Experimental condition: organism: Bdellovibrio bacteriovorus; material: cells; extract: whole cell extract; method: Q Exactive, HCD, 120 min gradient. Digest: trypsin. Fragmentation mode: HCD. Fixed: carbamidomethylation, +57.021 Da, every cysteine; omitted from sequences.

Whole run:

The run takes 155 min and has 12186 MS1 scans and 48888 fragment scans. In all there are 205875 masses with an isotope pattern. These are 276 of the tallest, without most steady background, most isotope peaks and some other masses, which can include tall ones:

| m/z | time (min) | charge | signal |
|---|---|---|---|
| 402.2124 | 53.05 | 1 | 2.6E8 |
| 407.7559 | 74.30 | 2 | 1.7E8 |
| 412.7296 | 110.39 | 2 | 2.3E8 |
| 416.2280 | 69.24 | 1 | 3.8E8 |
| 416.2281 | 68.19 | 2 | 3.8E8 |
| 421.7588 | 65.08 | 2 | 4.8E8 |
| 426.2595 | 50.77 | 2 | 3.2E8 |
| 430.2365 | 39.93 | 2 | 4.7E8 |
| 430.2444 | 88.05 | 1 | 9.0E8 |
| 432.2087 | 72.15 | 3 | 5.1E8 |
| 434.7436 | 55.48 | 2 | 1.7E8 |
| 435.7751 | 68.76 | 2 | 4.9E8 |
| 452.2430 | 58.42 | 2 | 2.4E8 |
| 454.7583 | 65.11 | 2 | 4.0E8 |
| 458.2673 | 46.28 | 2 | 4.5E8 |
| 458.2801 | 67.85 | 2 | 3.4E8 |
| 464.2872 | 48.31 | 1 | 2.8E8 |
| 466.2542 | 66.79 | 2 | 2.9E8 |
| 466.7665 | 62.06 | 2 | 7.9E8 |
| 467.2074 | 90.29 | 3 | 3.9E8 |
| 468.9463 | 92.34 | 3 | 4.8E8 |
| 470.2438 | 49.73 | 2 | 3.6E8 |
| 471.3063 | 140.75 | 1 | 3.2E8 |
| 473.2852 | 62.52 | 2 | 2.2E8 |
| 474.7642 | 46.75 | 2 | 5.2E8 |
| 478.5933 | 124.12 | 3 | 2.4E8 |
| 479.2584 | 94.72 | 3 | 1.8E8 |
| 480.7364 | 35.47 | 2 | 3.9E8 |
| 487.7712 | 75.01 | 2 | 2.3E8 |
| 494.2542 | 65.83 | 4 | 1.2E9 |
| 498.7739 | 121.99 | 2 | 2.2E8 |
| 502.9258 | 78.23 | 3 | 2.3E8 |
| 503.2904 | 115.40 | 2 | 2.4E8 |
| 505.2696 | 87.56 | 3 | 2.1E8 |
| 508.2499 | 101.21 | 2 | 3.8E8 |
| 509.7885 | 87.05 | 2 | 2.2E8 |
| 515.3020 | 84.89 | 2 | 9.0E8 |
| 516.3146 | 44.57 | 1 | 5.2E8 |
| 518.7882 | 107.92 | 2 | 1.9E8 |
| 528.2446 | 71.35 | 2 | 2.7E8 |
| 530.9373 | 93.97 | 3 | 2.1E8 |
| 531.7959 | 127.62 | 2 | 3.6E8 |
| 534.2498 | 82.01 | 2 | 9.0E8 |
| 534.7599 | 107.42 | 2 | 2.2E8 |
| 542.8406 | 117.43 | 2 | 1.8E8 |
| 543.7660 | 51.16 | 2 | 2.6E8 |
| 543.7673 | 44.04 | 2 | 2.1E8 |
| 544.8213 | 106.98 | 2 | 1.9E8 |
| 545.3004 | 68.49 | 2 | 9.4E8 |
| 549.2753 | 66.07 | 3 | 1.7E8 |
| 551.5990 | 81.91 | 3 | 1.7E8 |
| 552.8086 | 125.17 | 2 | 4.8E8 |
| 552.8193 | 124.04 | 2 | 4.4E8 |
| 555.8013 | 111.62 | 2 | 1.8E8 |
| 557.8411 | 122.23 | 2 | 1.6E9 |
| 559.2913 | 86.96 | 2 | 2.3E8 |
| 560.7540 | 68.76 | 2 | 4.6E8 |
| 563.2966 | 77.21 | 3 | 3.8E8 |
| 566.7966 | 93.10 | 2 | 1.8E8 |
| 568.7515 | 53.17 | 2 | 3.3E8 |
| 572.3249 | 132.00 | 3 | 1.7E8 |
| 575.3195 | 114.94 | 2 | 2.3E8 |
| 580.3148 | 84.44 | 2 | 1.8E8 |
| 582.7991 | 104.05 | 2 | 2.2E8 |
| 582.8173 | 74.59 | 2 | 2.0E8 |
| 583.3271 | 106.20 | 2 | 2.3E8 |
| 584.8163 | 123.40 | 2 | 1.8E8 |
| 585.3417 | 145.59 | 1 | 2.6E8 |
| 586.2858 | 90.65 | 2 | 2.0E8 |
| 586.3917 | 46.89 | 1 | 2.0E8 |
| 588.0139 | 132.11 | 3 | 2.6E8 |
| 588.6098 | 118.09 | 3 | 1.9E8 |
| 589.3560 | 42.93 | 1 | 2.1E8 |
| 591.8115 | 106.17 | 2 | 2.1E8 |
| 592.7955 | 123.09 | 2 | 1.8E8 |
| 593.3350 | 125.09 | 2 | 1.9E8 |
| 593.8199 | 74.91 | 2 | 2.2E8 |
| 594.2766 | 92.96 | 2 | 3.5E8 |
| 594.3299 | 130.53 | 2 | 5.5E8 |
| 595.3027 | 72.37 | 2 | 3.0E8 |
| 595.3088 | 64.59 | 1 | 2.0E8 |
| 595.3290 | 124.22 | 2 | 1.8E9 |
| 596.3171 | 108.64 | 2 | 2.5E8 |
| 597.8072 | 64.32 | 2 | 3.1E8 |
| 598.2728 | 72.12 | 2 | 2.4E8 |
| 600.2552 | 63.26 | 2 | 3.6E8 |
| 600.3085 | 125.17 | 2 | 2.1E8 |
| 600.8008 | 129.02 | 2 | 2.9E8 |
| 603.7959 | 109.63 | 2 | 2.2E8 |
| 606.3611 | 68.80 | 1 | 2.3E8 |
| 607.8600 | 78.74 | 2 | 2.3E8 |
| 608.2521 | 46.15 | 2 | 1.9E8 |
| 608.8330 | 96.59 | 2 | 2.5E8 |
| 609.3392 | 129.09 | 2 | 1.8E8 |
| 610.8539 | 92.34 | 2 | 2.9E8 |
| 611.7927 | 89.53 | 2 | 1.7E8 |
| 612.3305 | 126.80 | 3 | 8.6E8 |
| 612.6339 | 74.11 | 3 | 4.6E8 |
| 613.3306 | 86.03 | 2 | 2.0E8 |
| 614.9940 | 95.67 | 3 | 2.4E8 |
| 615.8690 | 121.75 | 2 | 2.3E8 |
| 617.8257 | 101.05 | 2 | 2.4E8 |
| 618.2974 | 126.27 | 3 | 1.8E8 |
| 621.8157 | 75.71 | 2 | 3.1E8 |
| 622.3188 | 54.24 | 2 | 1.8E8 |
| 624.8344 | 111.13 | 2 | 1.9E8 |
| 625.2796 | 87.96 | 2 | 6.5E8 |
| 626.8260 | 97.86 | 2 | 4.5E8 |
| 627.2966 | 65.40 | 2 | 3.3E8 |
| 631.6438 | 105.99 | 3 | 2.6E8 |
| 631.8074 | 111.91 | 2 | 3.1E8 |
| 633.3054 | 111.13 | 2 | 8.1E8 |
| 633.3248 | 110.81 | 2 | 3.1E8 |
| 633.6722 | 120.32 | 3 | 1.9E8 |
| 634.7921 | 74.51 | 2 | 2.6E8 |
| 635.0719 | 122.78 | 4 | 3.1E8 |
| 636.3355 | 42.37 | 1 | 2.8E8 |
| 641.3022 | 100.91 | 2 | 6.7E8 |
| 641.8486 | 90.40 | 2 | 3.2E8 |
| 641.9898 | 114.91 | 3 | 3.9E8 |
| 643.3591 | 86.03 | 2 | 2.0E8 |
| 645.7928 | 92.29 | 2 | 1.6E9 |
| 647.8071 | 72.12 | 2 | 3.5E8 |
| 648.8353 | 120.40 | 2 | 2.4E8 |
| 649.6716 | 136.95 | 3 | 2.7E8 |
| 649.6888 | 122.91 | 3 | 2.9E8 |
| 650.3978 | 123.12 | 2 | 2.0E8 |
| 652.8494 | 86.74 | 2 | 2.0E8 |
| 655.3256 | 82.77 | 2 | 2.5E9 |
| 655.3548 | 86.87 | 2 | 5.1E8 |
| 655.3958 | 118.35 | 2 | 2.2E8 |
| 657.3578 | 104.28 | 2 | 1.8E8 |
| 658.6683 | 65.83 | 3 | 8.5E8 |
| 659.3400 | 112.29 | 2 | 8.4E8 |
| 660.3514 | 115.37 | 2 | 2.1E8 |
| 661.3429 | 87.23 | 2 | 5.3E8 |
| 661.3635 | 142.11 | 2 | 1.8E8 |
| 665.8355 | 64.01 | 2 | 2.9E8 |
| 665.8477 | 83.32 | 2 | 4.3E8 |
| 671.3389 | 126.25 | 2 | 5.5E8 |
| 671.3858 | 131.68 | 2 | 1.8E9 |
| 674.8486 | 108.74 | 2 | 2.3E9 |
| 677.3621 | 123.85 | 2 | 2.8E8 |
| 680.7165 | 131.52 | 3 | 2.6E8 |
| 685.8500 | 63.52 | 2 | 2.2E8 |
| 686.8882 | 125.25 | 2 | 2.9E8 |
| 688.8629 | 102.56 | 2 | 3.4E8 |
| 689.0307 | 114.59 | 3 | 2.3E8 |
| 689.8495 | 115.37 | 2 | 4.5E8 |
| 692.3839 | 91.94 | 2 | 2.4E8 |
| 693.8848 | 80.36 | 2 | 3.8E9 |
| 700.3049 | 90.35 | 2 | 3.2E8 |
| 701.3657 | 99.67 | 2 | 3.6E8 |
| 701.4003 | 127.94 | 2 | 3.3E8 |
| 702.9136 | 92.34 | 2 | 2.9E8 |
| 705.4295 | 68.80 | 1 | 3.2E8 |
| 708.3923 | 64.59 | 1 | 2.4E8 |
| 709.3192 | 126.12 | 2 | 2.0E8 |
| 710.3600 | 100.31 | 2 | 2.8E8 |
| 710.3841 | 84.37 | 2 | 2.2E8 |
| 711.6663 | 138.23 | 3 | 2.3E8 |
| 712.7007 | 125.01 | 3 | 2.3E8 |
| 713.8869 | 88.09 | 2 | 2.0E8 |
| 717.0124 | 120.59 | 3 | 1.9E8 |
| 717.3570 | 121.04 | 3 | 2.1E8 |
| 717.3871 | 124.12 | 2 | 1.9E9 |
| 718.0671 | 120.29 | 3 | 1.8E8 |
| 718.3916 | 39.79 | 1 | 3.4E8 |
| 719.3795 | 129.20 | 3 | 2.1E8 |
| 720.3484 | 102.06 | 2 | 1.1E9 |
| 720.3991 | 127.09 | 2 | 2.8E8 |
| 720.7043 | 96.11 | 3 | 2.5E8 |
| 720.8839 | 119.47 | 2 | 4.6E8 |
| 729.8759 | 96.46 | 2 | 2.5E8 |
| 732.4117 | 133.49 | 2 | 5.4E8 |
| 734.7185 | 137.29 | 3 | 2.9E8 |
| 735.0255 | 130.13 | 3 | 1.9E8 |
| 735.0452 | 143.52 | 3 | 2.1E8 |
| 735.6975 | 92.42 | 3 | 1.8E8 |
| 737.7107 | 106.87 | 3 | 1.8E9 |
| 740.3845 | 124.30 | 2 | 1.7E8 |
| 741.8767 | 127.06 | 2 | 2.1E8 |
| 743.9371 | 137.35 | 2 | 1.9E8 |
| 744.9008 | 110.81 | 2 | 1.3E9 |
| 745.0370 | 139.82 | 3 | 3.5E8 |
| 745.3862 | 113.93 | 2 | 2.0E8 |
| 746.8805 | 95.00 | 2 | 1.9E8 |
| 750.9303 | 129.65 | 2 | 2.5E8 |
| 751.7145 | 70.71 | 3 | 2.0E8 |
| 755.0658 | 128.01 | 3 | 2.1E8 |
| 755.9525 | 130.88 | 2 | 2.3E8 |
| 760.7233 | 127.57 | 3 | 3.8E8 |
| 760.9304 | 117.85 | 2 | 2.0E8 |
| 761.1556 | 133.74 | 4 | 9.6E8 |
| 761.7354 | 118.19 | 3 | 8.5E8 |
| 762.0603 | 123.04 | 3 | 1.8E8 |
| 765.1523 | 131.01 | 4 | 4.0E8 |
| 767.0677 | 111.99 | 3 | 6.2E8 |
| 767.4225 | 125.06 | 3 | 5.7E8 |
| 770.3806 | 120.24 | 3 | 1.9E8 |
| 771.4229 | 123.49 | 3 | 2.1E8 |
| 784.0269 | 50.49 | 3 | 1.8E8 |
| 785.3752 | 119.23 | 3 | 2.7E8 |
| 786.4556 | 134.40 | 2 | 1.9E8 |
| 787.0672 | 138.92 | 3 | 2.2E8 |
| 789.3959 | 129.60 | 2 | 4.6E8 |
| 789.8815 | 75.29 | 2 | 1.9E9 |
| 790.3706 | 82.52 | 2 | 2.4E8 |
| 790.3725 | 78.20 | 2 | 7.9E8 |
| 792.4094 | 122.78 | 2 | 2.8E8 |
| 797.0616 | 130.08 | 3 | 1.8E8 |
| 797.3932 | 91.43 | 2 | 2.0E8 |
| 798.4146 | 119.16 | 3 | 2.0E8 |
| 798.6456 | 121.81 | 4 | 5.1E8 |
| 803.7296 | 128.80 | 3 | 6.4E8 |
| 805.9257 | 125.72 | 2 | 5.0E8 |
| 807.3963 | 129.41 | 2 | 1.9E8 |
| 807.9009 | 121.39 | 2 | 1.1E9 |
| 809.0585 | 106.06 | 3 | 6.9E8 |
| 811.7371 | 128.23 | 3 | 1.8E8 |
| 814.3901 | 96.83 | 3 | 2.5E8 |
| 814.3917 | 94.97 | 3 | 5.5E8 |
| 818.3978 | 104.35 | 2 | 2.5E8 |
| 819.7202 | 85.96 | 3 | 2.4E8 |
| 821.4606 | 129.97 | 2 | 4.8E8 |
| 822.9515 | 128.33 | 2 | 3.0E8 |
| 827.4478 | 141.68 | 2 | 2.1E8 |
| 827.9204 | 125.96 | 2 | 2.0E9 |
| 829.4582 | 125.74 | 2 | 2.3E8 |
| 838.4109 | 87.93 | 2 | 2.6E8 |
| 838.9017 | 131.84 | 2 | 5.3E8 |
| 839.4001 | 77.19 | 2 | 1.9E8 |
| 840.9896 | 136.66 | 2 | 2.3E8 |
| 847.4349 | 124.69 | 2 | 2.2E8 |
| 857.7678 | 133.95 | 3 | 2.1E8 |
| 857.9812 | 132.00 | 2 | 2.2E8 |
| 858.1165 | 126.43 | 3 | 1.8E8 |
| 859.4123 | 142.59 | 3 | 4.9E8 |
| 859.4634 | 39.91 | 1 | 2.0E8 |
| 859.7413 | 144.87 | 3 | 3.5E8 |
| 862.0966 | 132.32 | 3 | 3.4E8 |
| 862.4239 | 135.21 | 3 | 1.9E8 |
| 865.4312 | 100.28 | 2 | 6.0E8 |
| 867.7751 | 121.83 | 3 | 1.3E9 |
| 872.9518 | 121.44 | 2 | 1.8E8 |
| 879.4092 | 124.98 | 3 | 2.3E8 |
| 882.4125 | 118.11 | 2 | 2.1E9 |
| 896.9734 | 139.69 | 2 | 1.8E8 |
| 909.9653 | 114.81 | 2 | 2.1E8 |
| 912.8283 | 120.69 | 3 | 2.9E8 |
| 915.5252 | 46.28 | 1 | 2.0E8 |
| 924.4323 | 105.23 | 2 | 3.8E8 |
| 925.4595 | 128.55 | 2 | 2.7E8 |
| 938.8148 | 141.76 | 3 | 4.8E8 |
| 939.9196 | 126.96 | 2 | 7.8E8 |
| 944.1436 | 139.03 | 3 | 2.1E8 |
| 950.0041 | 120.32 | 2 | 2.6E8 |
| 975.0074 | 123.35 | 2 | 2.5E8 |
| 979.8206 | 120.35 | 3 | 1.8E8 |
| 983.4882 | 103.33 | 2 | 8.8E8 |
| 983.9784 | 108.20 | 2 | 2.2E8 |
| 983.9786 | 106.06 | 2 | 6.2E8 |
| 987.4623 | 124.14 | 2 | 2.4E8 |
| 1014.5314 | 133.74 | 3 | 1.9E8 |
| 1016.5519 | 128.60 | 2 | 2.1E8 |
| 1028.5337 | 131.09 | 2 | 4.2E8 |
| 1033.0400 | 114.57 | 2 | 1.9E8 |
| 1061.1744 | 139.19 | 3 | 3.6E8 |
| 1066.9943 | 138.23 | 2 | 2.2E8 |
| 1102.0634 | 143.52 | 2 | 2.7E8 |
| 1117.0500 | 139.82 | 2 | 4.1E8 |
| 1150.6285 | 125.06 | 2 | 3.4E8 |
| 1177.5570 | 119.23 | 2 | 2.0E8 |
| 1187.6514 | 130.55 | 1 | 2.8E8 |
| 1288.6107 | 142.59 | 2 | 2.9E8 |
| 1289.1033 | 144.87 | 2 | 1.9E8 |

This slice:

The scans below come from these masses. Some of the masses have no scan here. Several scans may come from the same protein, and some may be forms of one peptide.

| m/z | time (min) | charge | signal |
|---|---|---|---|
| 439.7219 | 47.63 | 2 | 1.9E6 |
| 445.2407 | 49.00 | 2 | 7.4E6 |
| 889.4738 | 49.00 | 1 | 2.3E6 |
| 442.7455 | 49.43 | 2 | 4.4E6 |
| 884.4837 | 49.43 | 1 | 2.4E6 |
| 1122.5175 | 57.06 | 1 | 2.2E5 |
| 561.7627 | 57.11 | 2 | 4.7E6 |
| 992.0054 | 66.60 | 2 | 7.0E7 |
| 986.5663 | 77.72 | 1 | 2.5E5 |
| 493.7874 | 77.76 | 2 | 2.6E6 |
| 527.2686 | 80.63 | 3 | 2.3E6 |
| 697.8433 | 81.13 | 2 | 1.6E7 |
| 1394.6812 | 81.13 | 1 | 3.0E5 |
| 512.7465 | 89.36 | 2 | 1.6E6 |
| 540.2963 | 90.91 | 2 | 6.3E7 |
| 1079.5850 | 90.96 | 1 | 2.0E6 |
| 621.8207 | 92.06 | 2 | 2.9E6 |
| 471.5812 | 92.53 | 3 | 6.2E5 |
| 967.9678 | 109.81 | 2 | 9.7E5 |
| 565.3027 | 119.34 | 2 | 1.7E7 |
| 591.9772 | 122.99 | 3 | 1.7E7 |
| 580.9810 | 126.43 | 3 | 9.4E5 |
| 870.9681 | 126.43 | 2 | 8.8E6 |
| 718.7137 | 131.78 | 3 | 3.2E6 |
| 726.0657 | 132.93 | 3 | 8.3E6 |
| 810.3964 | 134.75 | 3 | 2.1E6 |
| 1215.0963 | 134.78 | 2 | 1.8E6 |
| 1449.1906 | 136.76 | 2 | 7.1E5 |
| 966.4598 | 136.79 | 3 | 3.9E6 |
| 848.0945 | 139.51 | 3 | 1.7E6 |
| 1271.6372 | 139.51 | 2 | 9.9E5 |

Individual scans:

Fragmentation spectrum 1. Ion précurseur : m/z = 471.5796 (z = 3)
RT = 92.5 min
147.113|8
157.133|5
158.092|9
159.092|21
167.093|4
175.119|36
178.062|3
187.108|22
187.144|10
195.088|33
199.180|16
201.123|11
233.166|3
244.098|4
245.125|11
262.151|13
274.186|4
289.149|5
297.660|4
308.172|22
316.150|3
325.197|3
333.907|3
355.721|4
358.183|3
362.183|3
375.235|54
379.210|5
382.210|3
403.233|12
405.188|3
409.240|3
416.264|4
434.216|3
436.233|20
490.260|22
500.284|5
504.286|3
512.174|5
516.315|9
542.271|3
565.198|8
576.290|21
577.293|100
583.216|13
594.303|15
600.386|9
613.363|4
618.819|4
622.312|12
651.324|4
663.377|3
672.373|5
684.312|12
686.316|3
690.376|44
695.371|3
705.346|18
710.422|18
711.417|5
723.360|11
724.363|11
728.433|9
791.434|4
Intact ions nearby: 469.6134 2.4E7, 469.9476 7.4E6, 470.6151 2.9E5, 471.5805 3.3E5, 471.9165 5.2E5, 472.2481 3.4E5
Match: GHLQWTLSDISR 99%
Ion assignments: y_1-NH3 at 158.092; imm(W) at 159.092; a_2 at 167.093; y_1 at 175.119; b_2 at 195.088; internal LS at 201.123; y_2-NH3 at 245.125; y_2 at 262.151; y_5++ at 289.149; b_3 at 308.172; internal LSD at 316.150; b_6++ at 362.183; y_3 at 375.235; internal HLQ at 379.210; b_4 at 436.233; y_4 at 490.260; b_10++ at 576.290; y_5 at 577.293; b_5 at 622.312; y_6-H2O at 672.373; y_6 at 690.376; b_6-H2O at 705.346; b_6 at 723.360; y_7 at 791.434

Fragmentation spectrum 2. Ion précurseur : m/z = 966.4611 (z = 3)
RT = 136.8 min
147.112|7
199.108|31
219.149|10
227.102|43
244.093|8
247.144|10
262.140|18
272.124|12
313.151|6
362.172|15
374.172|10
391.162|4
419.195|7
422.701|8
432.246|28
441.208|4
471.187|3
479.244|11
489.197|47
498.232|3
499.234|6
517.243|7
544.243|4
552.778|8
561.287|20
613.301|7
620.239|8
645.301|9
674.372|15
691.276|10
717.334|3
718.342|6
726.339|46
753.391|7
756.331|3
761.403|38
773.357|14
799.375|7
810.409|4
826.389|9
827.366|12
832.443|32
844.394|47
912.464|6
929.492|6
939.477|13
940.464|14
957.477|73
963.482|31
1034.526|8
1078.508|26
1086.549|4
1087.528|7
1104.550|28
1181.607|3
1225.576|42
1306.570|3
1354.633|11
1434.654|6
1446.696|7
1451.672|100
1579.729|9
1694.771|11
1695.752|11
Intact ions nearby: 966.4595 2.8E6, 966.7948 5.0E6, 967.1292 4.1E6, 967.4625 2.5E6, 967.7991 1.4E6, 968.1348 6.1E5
Match: FGPSQQGAAIFVDGAPEFDMASLEGLDK 99%
Ion assignments: y_1 at 147.112; internal PE-CO at 199.108; internal FV-CO at 219.149; internal PE at 227.102; internal DGA at 244.093; internal FV at 247.144; y_2 at 262.140; internal VDG at 272.124; internal PSQ at 313.151; internal FVD at 362.172; internal PEF at 374.172; internal FVDG at 419.195; y_4 at 432.246; internal PSQQ at 441.208; internal PEFD at 489.197; internal PSQQG at 498.232; b_5-H2O at 499.234; b_5 at 517.243; y_5 at 561.287; internal PEFDM at 620.239; b_6 at 645.301; y_6 at 674.372; internal PEFDMA at 691.276; y_13-H2O++ at 717.334; y_13++ at 726.339; b_8-NH3 at 756.331; y_7 at 761.403; b_8 at 773.357; b_9-H2O at 826.389; b_9-NH3 at 827.366; y_8 at 832.443; b_9 at 844.394; b_10 at 957.477; y_9 at 963.482; y_10 at 1078.508; b_11-NH3 at 1087.528; b_11 at 1104.550; y_11 at 1225.576; y_13-NH3 at 1434.654; b_15 at 1446.696; y_13 at 1451.672; y_15 at 1579.729; y_16 at 1694.771

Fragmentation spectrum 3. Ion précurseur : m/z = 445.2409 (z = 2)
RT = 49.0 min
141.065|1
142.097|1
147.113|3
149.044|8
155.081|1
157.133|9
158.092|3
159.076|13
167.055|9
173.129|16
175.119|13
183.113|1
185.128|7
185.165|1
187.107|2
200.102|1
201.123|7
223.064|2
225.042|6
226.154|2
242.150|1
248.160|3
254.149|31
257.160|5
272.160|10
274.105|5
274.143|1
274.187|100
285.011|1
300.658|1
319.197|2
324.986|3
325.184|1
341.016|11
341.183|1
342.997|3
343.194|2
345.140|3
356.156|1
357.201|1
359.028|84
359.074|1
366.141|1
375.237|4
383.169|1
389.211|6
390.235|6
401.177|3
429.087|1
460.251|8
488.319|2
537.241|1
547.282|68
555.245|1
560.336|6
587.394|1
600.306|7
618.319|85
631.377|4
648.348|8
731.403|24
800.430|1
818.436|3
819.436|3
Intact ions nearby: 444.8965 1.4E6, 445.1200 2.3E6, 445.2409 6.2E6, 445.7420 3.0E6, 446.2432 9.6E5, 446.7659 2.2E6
Match: ASLASADVR 99%
Ion assignments: b_2-H2O at 141.065; internal LA-CO at 157.133; y_1-NH3 at 158.092; b_2 at 159.076; internal SL-CO at 173.129; y_1 at 175.119; internal SL-H2O at 183.113; internal LA at 185.128; internal SL at 201.123; b_3-H2O at 254.149; y_2-NH3 at 257.160; b_3 at 272.160; internal SAD at 274.105; y_5++ at 274.143; y_2 at 274.187; y_6-H2O++ at 300.658; b_4-H2O at 325.184; b_4 at 343.194; internal ASAD at 345.140; y_7-H2O++ at 357.201; y_3 at 389.211; y_4 at 460.251; y_5 at 547.282; y_6-H2O at 600.306; y_6 at 618.319; y_7 at 731.403; y_8-H2O at 800.430; y_8 at 818.436

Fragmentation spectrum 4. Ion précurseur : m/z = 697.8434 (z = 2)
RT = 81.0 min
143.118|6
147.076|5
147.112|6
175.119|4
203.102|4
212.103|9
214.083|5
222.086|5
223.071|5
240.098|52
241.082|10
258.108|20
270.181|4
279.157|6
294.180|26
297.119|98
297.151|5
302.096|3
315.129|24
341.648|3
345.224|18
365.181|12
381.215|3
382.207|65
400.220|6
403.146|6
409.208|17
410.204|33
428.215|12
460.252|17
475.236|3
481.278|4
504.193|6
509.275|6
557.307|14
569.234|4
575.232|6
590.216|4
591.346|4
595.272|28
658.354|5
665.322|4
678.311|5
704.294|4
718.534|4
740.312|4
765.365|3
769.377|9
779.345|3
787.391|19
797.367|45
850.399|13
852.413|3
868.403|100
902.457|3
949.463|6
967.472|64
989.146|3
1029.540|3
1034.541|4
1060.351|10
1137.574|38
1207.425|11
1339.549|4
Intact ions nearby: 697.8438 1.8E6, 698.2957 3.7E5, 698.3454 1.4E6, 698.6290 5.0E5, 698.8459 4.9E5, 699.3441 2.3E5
Match: EQGLVATTGEDFK 99%
Ion assignments: y_1 at 147.112; internal TT at 203.102; b_2-H2O at 240.098; b_2-NH3 at 241.082; b_2 at 258.108; internal GLV at 270.181; y_2 at 294.180; b_3-H2O at 297.119; internal GED at 302.096; b_3 at 315.129; a_4 at 400.220; internal TGED at 403.146; y_3 at 409.208; b_4-H2O at 410.204; b_4 at 428.215; y_9-H2O++ at 475.236; b_5-H2O at 509.275; y_5 at 595.272; y_6-H2O at 678.311; y_7 at 797.367; y_8-H2O at 850.399; y_8 at 868.403; y_9-H2O at 949.463; y_9 at 967.472; y_11 at 1137.574

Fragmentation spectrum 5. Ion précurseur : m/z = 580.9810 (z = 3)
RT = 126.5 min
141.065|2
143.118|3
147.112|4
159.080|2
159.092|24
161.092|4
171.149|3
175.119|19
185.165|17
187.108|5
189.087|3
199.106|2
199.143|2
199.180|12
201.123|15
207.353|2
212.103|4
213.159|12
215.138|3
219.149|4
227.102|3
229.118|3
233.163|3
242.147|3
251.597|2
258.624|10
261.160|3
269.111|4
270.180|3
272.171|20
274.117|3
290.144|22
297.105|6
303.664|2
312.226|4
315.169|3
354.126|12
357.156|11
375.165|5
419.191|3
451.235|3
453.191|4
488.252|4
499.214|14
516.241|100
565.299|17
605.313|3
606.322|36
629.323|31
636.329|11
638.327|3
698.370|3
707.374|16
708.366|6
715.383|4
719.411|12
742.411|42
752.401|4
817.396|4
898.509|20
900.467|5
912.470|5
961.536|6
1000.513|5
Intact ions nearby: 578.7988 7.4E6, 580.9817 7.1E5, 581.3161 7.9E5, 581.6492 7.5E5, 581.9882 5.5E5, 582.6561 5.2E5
Match: TSWLVGAQGVLIPEDR 99%
Ion assignments: imm(W) at 159.092; a_2 at 161.092; y_1 at 175.119; internal LV-CO at 185.165; b_2 at 189.087; internal LV at 213.159; internal PE at 227.102; y_4++ at 258.624; internal LVG at 270.180; internal SW at 274.117; y_2 at 290.144; y_5++ at 315.169; b_3-H2O at 357.156; b_3 at 375.165; y_3 at 419.191; b_4 at 488.252; y_4-NH3 at 499.214; y_4 at 516.241; y_5 at 629.323; b_7 at 715.383; y_6 at 742.411; y_8 at 898.509; b_9 at 900.467

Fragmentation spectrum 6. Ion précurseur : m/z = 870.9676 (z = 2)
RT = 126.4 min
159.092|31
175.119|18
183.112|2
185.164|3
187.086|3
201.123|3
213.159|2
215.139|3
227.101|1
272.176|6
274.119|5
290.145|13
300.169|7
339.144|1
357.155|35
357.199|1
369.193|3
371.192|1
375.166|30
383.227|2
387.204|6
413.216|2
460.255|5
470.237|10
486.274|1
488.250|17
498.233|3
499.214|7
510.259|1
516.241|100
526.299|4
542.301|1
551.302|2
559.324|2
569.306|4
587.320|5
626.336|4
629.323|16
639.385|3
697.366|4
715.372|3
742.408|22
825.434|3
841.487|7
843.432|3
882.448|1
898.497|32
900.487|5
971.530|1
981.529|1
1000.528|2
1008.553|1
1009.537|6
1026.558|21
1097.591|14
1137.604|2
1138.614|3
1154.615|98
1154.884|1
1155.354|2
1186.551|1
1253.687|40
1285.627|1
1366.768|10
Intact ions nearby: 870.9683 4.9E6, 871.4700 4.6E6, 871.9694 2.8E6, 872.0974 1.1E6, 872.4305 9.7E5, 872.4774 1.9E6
Same neutral mass as scan 5, in a different charge state and at about the same time. The peaks in common include scan 5's b_4, b_7, y_1, y_2, y_4, y_5, y_6 and y_8.
Match: TSWLVGAQGVLIPEDR 99%
Ion assignments: imm(W) at 159.092; y_1 at 175.119; internal LV-CO at 185.164; internal LV at 213.159; internal PE at 227.101; internal WL-CO at 272.176; internal SW at 274.119; y_2 at 290.145; internal WL at 300.169; b_3-H2O at 357.155; internal SWL-H2O at 369.193; b_3 at 375.166; internal SWL at 387.204; a_4 at 460.255; b_4-H2O at 470.237; internal SWLV at 486.274; b_4 at 488.250; y_4-H2O at 498.233; y_4-NH3 at 499.214; y_4 at 516.241; a_5 at 559.324; b_5-H2O at 569.306; b_5 at 587.320; y_5 at 629.323; b_7-H2O at 697.366; b_7 at 715.372; y_6 at 742.408; b_8 at 843.432; b_9-H2O at 882.448; y_8 at 898.497; y_9-H2O at 1008.553; y_9-NH3 at 1009.537; y_9 at 1026.558; y_10 at 1097.591; y_11 at 1154.615; y_12 at 1253.687; y_13 at 1366.768

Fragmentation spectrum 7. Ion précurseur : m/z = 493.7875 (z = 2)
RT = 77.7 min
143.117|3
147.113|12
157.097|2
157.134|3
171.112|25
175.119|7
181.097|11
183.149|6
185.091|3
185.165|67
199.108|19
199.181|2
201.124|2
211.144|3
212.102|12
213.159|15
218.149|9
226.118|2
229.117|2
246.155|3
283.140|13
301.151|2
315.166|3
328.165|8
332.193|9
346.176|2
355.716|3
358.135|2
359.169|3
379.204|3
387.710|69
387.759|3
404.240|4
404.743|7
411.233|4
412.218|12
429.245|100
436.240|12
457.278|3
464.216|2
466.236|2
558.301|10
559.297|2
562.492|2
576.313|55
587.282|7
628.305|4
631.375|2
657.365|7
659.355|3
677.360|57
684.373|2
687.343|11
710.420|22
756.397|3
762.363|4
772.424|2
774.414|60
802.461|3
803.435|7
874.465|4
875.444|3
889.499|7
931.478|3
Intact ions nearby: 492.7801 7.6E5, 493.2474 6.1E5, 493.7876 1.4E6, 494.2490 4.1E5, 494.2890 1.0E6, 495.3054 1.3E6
Match: LVPTFPNAK 99%
Ion assignments: y_1 at 147.113; internal PT-CO at 171.112; internal PT-H2O at 181.097; a_2 at 185.165; internal PT at 199.108; y_2-NH3 at 201.124; internal PN at 212.102; b_2 at 213.159; y_2 at 218.149; internal PNA at 283.140; y_3-NH3 at 315.166; internal PTF-H2O at 328.165; y_3 at 332.193; internal PTF at 346.176; internal FPN at 359.169; y_7++ at 387.710; y_4-H2O at 411.233; y_4-NH3 at 412.218; y_4 at 429.245; y_5 at 576.313; internal PTFPNA at 628.305; y_6-H2O at 659.355; y_6 at 677.360; y_7-H2O at 756.397; y_7 at 774.414

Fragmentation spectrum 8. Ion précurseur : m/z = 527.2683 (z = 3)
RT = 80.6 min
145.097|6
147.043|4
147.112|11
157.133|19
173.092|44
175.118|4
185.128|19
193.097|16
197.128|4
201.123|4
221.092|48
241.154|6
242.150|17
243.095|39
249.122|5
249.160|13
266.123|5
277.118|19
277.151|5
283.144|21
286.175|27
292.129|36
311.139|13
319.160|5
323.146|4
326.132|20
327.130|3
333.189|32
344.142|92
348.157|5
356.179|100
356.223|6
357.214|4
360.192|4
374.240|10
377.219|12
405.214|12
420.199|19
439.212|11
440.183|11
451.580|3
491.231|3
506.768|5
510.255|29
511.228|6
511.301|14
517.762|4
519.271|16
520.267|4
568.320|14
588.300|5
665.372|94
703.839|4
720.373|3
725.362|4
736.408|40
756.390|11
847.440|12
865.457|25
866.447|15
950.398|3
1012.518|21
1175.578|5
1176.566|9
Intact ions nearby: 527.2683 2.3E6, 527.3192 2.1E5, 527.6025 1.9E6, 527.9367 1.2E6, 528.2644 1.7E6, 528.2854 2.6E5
Match: YGALYFEAPGHQVK 99%
Ion assignments: y_1 at 147.112; a_2 at 193.097; b_2 at 221.092; internal GAL at 242.150; b_3 at 292.129; internal GHQ at 323.146; y_6++ at 333.189; internal FEA at 348.157; y_3-NH3 at 357.214; y_7-NH3++ at 360.192; y_3 at 374.240; a_4 at 377.219; b_4 at 405.214; internal PGHQ at 420.199; internal YFE at 440.183; y_9++ at 506.768; y_4 at 511.301; internal PGHQV at 519.271; y_5 at 568.320; y_10++ at 588.300; y_6 at 665.372; y_7 at 736.408; y_8-H2O at 847.440; y_8 at 865.457; y_9 at 1012.518; y_10 at 1175.578

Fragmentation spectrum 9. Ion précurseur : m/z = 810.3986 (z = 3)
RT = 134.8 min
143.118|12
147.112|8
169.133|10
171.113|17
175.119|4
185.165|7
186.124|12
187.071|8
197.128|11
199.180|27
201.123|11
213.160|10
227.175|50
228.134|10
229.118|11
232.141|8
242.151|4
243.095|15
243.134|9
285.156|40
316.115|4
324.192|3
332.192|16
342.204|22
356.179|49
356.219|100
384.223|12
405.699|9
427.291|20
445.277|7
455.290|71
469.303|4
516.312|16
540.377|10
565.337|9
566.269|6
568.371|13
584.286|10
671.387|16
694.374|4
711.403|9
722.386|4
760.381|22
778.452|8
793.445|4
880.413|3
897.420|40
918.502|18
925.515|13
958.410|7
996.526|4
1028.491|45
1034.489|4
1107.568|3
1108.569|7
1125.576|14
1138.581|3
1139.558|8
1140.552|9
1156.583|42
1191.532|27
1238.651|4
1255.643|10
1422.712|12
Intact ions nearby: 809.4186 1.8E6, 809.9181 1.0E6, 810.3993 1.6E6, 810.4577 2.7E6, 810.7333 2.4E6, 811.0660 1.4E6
Match: QLLNIEVGEEIYMSPFNYNR 90%
Ion assignments: y_1 at 175.119; b_2 at 242.151; y_6++ at 405.699; b_5-NH3 at 565.337; y_4 at 566.269; b_6-NH3 at 694.374; b_6 at 711.403; b_7-NH3 at 793.445; y_7 at 897.420; b_9 at 996.526; b_10-H2O at 1107.568; b_10-NH3 at 1108.569; b_10 at 1125.576; y_9 at 1191.532; b_11 at 1238.651

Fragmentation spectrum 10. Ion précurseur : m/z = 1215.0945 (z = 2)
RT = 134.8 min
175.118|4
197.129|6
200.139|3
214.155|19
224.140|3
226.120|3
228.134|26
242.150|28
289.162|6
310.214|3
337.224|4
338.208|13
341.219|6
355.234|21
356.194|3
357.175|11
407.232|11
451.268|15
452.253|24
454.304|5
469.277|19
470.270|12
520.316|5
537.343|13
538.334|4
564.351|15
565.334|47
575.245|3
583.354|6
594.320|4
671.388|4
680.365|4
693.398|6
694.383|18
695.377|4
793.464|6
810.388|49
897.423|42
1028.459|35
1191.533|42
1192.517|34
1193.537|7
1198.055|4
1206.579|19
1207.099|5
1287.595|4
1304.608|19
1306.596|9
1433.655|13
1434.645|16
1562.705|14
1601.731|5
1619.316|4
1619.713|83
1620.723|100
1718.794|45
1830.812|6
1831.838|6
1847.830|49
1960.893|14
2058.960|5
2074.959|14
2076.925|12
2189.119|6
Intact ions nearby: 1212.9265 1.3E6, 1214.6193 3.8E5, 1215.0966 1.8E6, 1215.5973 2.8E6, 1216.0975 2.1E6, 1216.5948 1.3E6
Same neutral mass as scan 9, at another charge and at about the same time. Recurring here: scan 9's b_2, y_1, y_7 and y_9.
Match: QLLNIEVGEEIYMSPFNYNR 99%
Ion assignments: y_1 at 175.118; internal LN-CO at 200.139; a_2 at 214.155; b_2-H2O at 224.140; internal LN at 228.134; b_2 at 242.150; y_2 at 289.162; b_3-H2O at 337.224; b_3-NH3 at 338.208; internal LLN at 341.219; b_3 at 355.234; internal NIE at 357.175; b_4-H2O at 451.268; b_4-NH3 at 452.253; internal LLNI at 454.304; b_4 at 469.277; b_5-H2O at 564.351; b_5-NH3 at 565.334; b_6-H2O at 693.398; b_6-NH3 at 694.383; y_6 at 810.388; y_7 at 897.423; y_8 at 1028.459; y_9 at 1191.533; prec-NH3++ at 1206.579; y_10-NH3 at 1287.595; y_10 at 1304.608; y_11 at 1433.655; y_12 at 1562.705; y_13 at 1619.713; y_13 iso1 at 1620.723; y_14 at 1718.794; y_15-NH3 at 1830.812; y_15 at 1847.830; y_16 at 1960.893; y_17 at 2074.959

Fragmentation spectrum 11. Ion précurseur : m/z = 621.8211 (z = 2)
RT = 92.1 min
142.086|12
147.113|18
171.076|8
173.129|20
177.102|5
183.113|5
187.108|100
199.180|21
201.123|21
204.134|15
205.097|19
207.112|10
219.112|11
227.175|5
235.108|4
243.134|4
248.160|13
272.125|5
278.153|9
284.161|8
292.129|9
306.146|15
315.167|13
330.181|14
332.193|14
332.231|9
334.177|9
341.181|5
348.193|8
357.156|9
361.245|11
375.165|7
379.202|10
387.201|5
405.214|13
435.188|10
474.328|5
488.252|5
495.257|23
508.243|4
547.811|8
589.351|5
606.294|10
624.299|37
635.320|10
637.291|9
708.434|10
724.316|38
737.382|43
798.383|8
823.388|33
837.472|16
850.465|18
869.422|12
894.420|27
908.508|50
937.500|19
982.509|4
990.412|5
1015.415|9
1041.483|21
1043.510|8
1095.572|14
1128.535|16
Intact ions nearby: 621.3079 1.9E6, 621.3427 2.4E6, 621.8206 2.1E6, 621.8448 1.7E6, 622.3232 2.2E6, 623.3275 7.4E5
Match: FGTSLIEYQGK 99%
Ion assignments: y_1 at 147.113; internal SL-CO at 173.129; a_2 at 177.102; internal SL-H2O at 183.113; y_2-NH3 at 187.108; internal LI-CO at 199.180; internal SL at 201.123; y_2 at 204.134; b_2 at 205.097; internal LI at 227.175; internal IE at 243.134; a_3 at 278.153; internal YQ at 292.129; b_3 at 306.146; y_3-NH3 at 315.167; y_3 at 332.193; b_4-H2O at 375.165; b_5-H2O at 488.252; y_4 at 495.257; y_5-H2O at 606.294; y_5 at 624.299; y_6 at 737.382; y_7 at 850.465; y_8 at 937.500; y_10 at 1095.572

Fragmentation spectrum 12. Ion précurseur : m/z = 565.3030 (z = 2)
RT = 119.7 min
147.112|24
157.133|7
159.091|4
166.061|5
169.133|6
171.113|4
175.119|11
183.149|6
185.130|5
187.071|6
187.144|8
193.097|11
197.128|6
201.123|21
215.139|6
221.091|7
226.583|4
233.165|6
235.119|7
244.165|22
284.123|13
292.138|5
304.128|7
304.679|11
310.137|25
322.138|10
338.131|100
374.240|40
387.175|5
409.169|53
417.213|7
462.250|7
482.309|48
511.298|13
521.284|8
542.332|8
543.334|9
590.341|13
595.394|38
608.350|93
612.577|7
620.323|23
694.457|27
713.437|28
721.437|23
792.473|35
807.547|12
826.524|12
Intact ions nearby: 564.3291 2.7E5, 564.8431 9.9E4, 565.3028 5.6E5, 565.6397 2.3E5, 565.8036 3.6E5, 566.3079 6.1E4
Match: YSSALKSAFR 90%
Ion assignments: internal AL-CO at 157.133; y_1 at 175.119; internal AL at 185.130; y_5++ at 304.679; a_3 at 310.137; b_3 at 338.131; b_4 at 409.169; y_4-H2O at 462.250; y_5-H2O at 590.341; y_5 at 608.350; y_6 at 721.437; y_7 at 792.473

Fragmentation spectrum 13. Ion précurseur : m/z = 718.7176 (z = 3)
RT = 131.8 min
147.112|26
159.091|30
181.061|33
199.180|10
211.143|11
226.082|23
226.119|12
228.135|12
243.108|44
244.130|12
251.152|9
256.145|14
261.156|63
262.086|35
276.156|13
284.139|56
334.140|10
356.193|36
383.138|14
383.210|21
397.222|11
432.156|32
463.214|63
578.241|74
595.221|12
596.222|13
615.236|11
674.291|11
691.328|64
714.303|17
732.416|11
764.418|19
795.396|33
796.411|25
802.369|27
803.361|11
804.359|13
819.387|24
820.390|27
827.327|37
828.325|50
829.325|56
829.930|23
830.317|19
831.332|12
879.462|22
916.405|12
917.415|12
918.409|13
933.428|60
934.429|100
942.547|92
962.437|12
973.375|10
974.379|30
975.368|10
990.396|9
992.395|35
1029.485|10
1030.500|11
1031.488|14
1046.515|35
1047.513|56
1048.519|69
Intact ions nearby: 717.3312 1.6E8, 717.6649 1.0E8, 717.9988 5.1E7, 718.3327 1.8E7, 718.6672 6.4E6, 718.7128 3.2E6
Match: LPWVMGYDLHPLTLIEEK 99%
Ion assignments: y_1 at 147.112; imm(W) at 159.091; b_2 at 211.143; y_2 at 276.156; b_3 at 397.222; y_6 at 732.416; y_13++ at 764.418; y_14++ at 829.930; y_15++ at 879.462; y_8 at 942.547; b_8 at 962.437

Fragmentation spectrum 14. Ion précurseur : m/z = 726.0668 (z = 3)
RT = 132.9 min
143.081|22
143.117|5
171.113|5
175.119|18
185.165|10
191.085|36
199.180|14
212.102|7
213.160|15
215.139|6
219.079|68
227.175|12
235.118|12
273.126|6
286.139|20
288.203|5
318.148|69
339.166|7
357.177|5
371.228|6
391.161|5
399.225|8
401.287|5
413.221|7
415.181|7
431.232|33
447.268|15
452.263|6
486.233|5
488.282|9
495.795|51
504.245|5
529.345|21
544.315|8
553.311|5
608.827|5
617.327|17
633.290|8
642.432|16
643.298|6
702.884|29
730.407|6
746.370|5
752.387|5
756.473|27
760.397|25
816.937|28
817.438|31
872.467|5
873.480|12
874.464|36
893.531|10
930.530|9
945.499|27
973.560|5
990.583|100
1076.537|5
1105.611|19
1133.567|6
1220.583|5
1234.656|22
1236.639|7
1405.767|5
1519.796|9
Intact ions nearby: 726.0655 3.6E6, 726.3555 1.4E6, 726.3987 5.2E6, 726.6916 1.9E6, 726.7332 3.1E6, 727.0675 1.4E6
Match: SMVLILDGIEDPHNLGAILR 99%
Ion assignments: internal GI-CO at 143.117; internal GI at 171.113; y_1 at 175.119; internal VL-CO at 185.165; a_2 at 191.085; internal LI-CO at 199.180; internal VL at 213.160; b_2 at 219.079; internal LI at 227.175; internal PH at 235.118; internal LDG at 286.139; y_2 at 288.203; b_3 at 318.148; internal ILDG at 399.225; y_3 at 401.287; b_4-H2O at 413.221; internal DGIE at 415.181; b_4 at 431.232; y_8++ at 447.268; y_9++ at 495.795; y_5 at 529.345; b_5 at 544.315; y_10++ at 553.311; y_11-H2O++ at 608.827; y_6 at 642.432; y_13++ at 702.884; y_7 at 756.473; y_14++ at 760.397; y_15++ at 816.937; y_15++ iso1 at 817.438; y_16++ at 873.480; y_8 at 893.531; y_9-NH3 at 973.560; y_9 at 990.583; y_10 at 1105.611; y_11 at 1234.656; y_14 at 1519.796

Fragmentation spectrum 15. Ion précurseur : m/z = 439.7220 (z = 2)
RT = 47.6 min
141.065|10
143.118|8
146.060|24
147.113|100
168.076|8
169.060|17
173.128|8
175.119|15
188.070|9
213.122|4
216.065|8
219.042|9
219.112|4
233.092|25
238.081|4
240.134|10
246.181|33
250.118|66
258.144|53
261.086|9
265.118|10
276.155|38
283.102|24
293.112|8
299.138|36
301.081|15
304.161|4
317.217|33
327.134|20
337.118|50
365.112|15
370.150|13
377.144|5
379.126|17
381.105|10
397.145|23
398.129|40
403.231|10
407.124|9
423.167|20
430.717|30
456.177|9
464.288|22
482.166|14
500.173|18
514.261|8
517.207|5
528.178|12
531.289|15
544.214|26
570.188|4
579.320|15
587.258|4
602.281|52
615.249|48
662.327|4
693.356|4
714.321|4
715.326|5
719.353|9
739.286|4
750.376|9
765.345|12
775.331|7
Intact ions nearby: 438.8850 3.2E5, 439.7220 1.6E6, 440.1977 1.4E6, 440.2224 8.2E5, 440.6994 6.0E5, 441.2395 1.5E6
Match: QGNDFAVK 99%
Ion assignments: y_1 at 147.113; b_2-H2O at 168.076; b_2-NH3 at 169.060; y_2 at 246.181; b_3-NH3 at 283.102; y_3 at 317.217; internal NDF at 377.144; b_4-H2O at 397.145; b_4-NH3 at 398.129; prec-H2O++ at 430.717; y_4 at 464.288; b_5-H2O at 544.214; b_6-H2O at 615.249; y_6 at 693.356; b_7-H2O at 714.321; y_7 at 750.376

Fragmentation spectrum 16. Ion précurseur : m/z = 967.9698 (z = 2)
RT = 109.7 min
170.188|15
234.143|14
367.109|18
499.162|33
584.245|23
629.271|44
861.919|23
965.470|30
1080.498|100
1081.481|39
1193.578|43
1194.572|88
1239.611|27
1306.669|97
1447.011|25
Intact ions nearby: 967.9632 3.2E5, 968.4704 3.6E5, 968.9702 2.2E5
Match: SPGCNILIDTGNGGDFVAK 60% or something else 40%
Ion assignments: b_5-NH3 at 499.162; b_6 at 629.271; y_10 at 965.470; y_11 at 1080.498; y_12 at 1193.578; y_13 at 1306.669

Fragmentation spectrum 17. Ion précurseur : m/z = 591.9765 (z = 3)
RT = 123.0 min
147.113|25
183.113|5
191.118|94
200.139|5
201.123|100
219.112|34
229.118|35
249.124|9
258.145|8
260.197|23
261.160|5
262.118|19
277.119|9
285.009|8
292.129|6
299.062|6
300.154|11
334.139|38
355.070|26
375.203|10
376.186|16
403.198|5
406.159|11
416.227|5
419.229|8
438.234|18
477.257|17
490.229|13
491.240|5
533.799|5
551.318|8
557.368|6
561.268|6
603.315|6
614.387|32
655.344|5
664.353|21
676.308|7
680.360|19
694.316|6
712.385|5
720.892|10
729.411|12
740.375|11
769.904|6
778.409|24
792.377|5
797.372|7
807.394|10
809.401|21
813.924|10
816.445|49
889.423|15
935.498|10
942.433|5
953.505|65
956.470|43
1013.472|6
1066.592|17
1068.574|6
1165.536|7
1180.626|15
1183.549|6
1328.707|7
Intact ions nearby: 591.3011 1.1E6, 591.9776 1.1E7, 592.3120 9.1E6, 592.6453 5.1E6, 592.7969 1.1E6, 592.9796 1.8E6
Match: FADLFNIHSDGPSLLK 99%
Ion assignments: y_1 at 147.113; internal SL-H2O at 183.113; a_2 at 191.118; internal SL at 201.123; b_2 at 219.112; y_2 at 260.197; internal LF at 261.160; internal FN at 262.118; internal ADL at 300.154; b_3 at 334.139; internal LFN at 375.203; y_9++ at 477.257; internal DLFN at 490.229; y_10++ at 533.799; y_5 at 557.368; y_6 at 614.387; y_12-H2O++ at 655.344; y_12++ at 664.353; y_7-NH3 at 712.385; y_13++ at 720.892; y_7 at 729.411; y_14++ at 778.409; y_15++ at 813.924; y_8 at 816.445; y_9-H2O at 935.498; y_9 at 953.505; y_10 at 1066.592; y_11 at 1180.626
Likely also present: DIFEEIYQK (2+, m/z 592.80): b_2 at 229.118; b_3 at 376.186; y_3 at 438.234; y_4 at 551.318; y_5 at 680.360; y_6 at 809.401; y_7 at 956.470

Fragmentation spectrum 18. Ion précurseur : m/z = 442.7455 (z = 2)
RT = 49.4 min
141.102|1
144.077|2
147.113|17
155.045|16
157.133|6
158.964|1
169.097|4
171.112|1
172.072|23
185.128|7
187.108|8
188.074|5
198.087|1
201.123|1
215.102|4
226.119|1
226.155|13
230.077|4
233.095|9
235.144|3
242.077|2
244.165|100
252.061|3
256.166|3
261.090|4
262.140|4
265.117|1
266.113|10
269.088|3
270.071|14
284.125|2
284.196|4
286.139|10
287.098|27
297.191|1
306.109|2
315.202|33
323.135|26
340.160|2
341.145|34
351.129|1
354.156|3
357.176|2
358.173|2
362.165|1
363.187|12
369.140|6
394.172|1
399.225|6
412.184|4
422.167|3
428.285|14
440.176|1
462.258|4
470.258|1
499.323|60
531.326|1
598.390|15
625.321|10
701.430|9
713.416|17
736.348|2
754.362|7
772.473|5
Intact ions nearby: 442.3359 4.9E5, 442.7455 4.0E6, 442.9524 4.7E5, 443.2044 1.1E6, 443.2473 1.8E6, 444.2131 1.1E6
Match: GNDVALAPK 99%
Ion assignments: internal AP-CO at 141.102; a_2 at 144.077; y_1 at 147.113; b_2-NH3 at 155.045; internal AL-CO at 157.133; internal AP at 169.097; internal VA at 171.112; b_2 at 172.072; internal AL at 185.128; internal DV-CO at 187.108; internal DV at 215.102; y_2-H2O at 226.155; internal ND at 230.077; y_2 at 244.165; internal ALA at 256.166; b_3-H2O at 269.088; b_3-NH3 at 270.071; internal VAL at 284.196; internal DVA at 286.139; b_3 at 287.098; y_3-H2O at 297.191; y_3 at 315.202; b_4-NH3 at 369.140; internal DVAL at 399.225; y_4 at 428.285; b_5-NH3 at 440.176; y_5 at 499.323; y_6 at 598.390; y_7 at 713.416

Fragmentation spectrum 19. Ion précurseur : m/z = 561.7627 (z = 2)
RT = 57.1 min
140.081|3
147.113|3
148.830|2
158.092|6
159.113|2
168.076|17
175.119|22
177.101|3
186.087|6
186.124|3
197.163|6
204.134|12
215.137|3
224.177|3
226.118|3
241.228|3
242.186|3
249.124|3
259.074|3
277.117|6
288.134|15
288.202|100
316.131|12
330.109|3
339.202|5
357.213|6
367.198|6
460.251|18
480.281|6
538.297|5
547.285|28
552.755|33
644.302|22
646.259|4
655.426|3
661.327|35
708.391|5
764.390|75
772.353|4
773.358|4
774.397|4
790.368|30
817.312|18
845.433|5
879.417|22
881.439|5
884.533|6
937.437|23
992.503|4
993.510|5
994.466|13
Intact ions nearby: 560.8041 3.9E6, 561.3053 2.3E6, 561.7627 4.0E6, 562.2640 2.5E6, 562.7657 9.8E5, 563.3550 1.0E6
Match: QGFENSGDLR 99%
Ion assignments: a_2 at 158.092; b_2-H2O at 168.076; y_1 at 175.119; b_2 at 186.087; internal FE-CO at 249.124; internal FE at 277.117; y_2 at 288.202; b_3-NH3 at 316.131; y_4 at 460.251; y_5 at 547.285; prec-H2O++ at 552.755; y_6-NH3 at 644.302; y_6 at 661.327; y_7-H2O at 772.353; y_7 at 790.368; b_8-H2O at 817.312; y_8 at 937.437; y_9 at 994.466
Likely also present: KIDPEYLSR (2+, m/z 560.80): b_2 at 242.186; b_3 at 357.213; y_4 at 538.297; y_6 at 764.390; y_7 at 879.417; y_8 at 992.503

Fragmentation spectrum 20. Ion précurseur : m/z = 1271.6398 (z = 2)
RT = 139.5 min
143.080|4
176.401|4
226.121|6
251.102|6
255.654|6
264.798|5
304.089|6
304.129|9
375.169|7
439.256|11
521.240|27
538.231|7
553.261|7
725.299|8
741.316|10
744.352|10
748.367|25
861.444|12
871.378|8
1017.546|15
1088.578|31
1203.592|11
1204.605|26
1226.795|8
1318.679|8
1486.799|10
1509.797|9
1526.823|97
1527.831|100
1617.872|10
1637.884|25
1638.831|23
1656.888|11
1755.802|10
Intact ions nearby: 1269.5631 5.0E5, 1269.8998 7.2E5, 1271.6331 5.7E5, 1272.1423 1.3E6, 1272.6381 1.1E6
Match: ASYYAANFQPLLDAGVLNIMDGAK 90%
Ion assignments: internal AA at 143.080; internal SY at 251.102; b_3-H2O at 304.129; internal PLLD at 439.256; y_5 at 521.240; b_5-H2O at 538.231; b_7 at 741.316; y_7 at 748.367; y_8 at 861.444; b_8-NH3 at 871.378; y_10 at 1017.546; y_11 at 1088.578; y_12 at 1203.592; y_15-NH3 at 1509.797; y_15 at 1526.823; y_15 iso1 at 1527.831; y_16-NH3 at 1637.884

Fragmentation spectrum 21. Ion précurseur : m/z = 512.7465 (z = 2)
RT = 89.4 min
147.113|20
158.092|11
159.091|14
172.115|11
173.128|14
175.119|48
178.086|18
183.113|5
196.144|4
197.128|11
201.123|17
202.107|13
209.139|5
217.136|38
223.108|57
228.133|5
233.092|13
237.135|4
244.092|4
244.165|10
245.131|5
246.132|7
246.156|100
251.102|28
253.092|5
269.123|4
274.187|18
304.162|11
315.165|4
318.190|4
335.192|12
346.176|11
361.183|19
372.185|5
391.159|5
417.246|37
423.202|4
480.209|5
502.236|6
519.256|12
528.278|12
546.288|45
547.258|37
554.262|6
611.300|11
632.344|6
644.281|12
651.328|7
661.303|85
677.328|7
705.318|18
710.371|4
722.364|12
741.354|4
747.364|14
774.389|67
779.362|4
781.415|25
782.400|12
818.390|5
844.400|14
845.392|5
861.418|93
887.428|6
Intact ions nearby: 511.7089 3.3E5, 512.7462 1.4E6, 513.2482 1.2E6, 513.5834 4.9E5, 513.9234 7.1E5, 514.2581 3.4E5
Match: YSLNWDAR 99%
Ion assignments: y_1-NH3 at 158.092; imm(W) at 159.091; internal SL-CO at 173.128; y_1 at 175.119; internal SL-H2O at 183.113; internal SL at 201.123; a_2 at 223.108; internal LN at 228.133; b_2-H2O at 233.092; y_2 at 246.156; b_2 at 251.102; internal SLN at 315.165; b_3-H2O at 346.176; y_3 at 361.183; y_4 at 547.258; y_5-NH3 at 644.281; y_5 at 661.303; y_6 at 774.389; y_7-NH3 at 844.400; y_7 at 861.418
Likely also present: KDQFLDNMELER (3+, m/z 513.25): y_2 at 304.162; b_3 at 372.185; y_3 at 417.246; b_4 at 519.256; y_4 at 546.288; y_5 at 677.328; b_6 at 747.364

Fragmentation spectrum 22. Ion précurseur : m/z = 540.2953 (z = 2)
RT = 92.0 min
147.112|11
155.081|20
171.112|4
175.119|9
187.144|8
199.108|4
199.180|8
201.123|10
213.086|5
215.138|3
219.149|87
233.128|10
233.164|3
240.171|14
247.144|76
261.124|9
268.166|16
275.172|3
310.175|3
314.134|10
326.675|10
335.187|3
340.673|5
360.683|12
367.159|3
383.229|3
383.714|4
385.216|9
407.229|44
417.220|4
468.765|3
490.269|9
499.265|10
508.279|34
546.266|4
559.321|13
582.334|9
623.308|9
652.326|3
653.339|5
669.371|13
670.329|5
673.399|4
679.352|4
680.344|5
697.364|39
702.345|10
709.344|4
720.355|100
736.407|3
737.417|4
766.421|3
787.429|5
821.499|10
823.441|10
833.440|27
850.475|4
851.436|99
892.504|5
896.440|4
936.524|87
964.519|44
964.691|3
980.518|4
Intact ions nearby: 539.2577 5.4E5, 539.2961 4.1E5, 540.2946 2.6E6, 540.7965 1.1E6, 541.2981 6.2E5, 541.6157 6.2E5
Match: VFIPDTPYK 90%
Ion assignments: y_1 at 147.112; internal TP-CO at 171.112; internal TP at 199.108; internal PD at 213.086; a_2 at 219.149; internal PY-CO at 233.128; b_2 at 247.144; internal PY at 261.124; y_2 at 310.175; internal PDT at 314.134; y_6++ at 360.683; y_3 at 407.229; y_7++ at 417.220; y_4-H2O at 490.269; y_4 at 508.279; y_5 at 623.308; y_6-H2O at 702.345; y_6 at 720.355; y_7 at 833.440; y_8 at 980.518

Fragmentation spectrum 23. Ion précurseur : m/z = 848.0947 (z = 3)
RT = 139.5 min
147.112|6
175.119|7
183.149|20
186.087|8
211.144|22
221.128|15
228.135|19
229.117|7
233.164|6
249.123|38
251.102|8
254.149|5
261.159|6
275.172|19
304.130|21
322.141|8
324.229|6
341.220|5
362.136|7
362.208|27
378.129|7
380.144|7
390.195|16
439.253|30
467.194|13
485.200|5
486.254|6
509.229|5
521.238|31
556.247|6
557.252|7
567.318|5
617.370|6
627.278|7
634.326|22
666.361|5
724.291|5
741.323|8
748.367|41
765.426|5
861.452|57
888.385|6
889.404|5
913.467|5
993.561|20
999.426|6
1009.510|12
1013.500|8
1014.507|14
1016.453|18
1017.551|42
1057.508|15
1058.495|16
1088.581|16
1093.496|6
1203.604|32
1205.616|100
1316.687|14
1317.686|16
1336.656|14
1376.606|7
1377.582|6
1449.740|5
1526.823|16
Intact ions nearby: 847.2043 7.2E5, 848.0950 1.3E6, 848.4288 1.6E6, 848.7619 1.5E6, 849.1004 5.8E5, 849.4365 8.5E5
The same neutral mass as scan 20, in a different charge state and at about the same time. Shared peaks include scan 20's b_7, y_5, y_7, y_8, y_10, y_11, y_12 and y_15.
Match: ASYYAANFQPLLDAGVLNIMDGAK 99%
Ion assignments: y_1 at 147.112; internal PL-CO at 183.149; internal AN at 186.087; internal PL at 211.144; internal LN at 228.135; internal LD at 229.117; internal SY at 251.102; y_3 at 275.172; b_3-H2O at 304.130; b_3 at 322.141; internal PLL at 324.229; internal LNI at 341.220; y_4 at 390.195; internal PLLD at 439.253; b_4-H2O at 467.194; b_4 at 485.200; y_5 at 521.238; b_5 at 556.247; internal PLLDAG at 567.318; b_6 at 627.278; y_6 at 634.326; b_7-NH3 at 724.291; b_7 at 741.323; y_7 at 748.367; y_8 at 861.452; b_8 at 888.385; b_9-NH3 at 999.426; b_9 at 1016.453; y_10 at 1017.551; y_11 at 1088.581; y_12 at 1203.604; y_13 at 1316.687; y_13 iso1 at 1317.686; y_15 at 1526.823

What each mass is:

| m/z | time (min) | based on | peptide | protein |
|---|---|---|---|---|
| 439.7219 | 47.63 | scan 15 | QGNDFAVK | Putative metal-dependent hydrolase (Q6MJ87) |
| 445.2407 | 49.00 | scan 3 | ASLASADVR | astA |
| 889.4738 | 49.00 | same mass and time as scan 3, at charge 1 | ASLASADVR | astA |
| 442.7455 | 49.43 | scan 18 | GNDVALAPK | astA |
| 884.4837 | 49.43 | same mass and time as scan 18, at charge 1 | GNDVALAPK | astA |
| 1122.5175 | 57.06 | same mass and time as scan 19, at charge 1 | QGFENSGDLR | RNA methyltransferase, TrmH family, group (Q6MIZ9) |
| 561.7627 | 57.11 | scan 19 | QGFENSGDLR | RNA methyltransferase, TrmH family, group (Q6MIZ9) |
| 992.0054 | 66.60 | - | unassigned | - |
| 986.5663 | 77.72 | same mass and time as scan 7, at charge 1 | LVPTFPNAK | Putative metal-dependent hydrolase (Q6MJ87) |
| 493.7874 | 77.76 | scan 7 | LVPTFPNAK | Putative metal-dependent hydrolase (Q6MJ87) |
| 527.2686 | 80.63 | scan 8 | YGALYFEAPGHQVK | thrB |
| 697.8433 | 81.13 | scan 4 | EQGLVATTGEDFK | astA |
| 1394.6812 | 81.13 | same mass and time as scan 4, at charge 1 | EQGLVATTGEDFK | astA |
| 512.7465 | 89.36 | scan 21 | YSLNWDAR | thrB |
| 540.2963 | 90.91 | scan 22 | VFIPDTPYK | thrB |
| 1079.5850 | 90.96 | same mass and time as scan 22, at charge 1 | VFIPDTPYK | thrB |
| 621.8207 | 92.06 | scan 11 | FGTSLIEYQGK | thrB |
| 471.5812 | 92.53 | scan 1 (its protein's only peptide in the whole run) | GHLQWTLSDISR | Uncharacterized protein (Q6MLL6) (rests on one peptide) |
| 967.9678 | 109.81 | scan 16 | SPGCNILIDTGNGGDFVAK (uncertain) | Putative metal-dependent hydrolase (Q6MJ87), if the peptide is right |
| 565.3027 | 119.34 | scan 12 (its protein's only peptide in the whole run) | YSSALKSAFR | DUF5683 domain-containing protein (A0AAQ1SML3) (rests on one peptide) |
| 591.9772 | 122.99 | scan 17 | FADLFNIHSDGPSLLK | Putative metal-dependent hydrolase (Q6MJ87) |
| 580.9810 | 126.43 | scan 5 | TSWLVGAQGVLIPEDR | RNA methyltransferase, TrmH family, group (Q6MIZ9) |
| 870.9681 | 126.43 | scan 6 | TSWLVGAQGVLIPEDR | RNA methyltransferase, TrmH family, group (Q6MIZ9) |
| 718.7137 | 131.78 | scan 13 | LPWVMGYDLHPLTLIEEK | Putative metal-dependent hydrolase (Q6MJ87) |
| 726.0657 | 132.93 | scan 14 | SMVLILDGIEDPHNLGAILR | RNA methyltransferase, TrmH family, group (Q6MIZ9) |
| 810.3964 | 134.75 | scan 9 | QLLNIEVGEEIYMSPFNYNR | astA |
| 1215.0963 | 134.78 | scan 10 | QLLNIEVGEEIYMSPFNYNR | astA |
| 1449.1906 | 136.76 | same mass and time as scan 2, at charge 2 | FGPSQQGAAIFVDGAPEFDMASLEGLDK | RNA methyltransferase, TrmH family, group (Q6MIZ9) |
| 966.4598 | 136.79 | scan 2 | FGPSQQGAAIFVDGAPEFDMASLEGLDK | RNA methyltransferase, TrmH family, group (Q6MIZ9) |
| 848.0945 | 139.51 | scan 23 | ASYYAANFQPLLDAGVLNIMDGAK | Putative metal-dependent hydrolase (Q6MJ87) |
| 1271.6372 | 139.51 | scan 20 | ASYYAANFQPLLDAGVLNIMDGAK | Putative metal-dependent hydrolase (Q6MJ87) |

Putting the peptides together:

- Scans 2, 5, 6, 14 and 19: 4 peptides of RNA methyltransferase, TrmH family, group (Bd2995, Q6MIZ9). These scans cover residues 80-89 and 113-176 of its 297 residues.
- Scans 3, 4, 9, 10 and 18: 4 peptides of Arginine N-succinyltransferase (astA, Q6MRF7). These scans cover residues 288-318 and 321-340 of its 342 residues.
- Scans 7, 13, 15, 17, 20 and 23: 5 peptides of Putative metal-dependent hydrolase (Bd2896, Q6MJ87). These scans cover residues 75-90, 126-134, 154-177, 223-240 and 270-277 of its 282 residues. Scan 16 may belong here too.
- Scans 8, 11, 21 and 22: 4 peptides of Homoserine kinase (thrB, Q6MLG6). These scans cover residues 94-118, 152-159 and 312-320 of its 333 residues.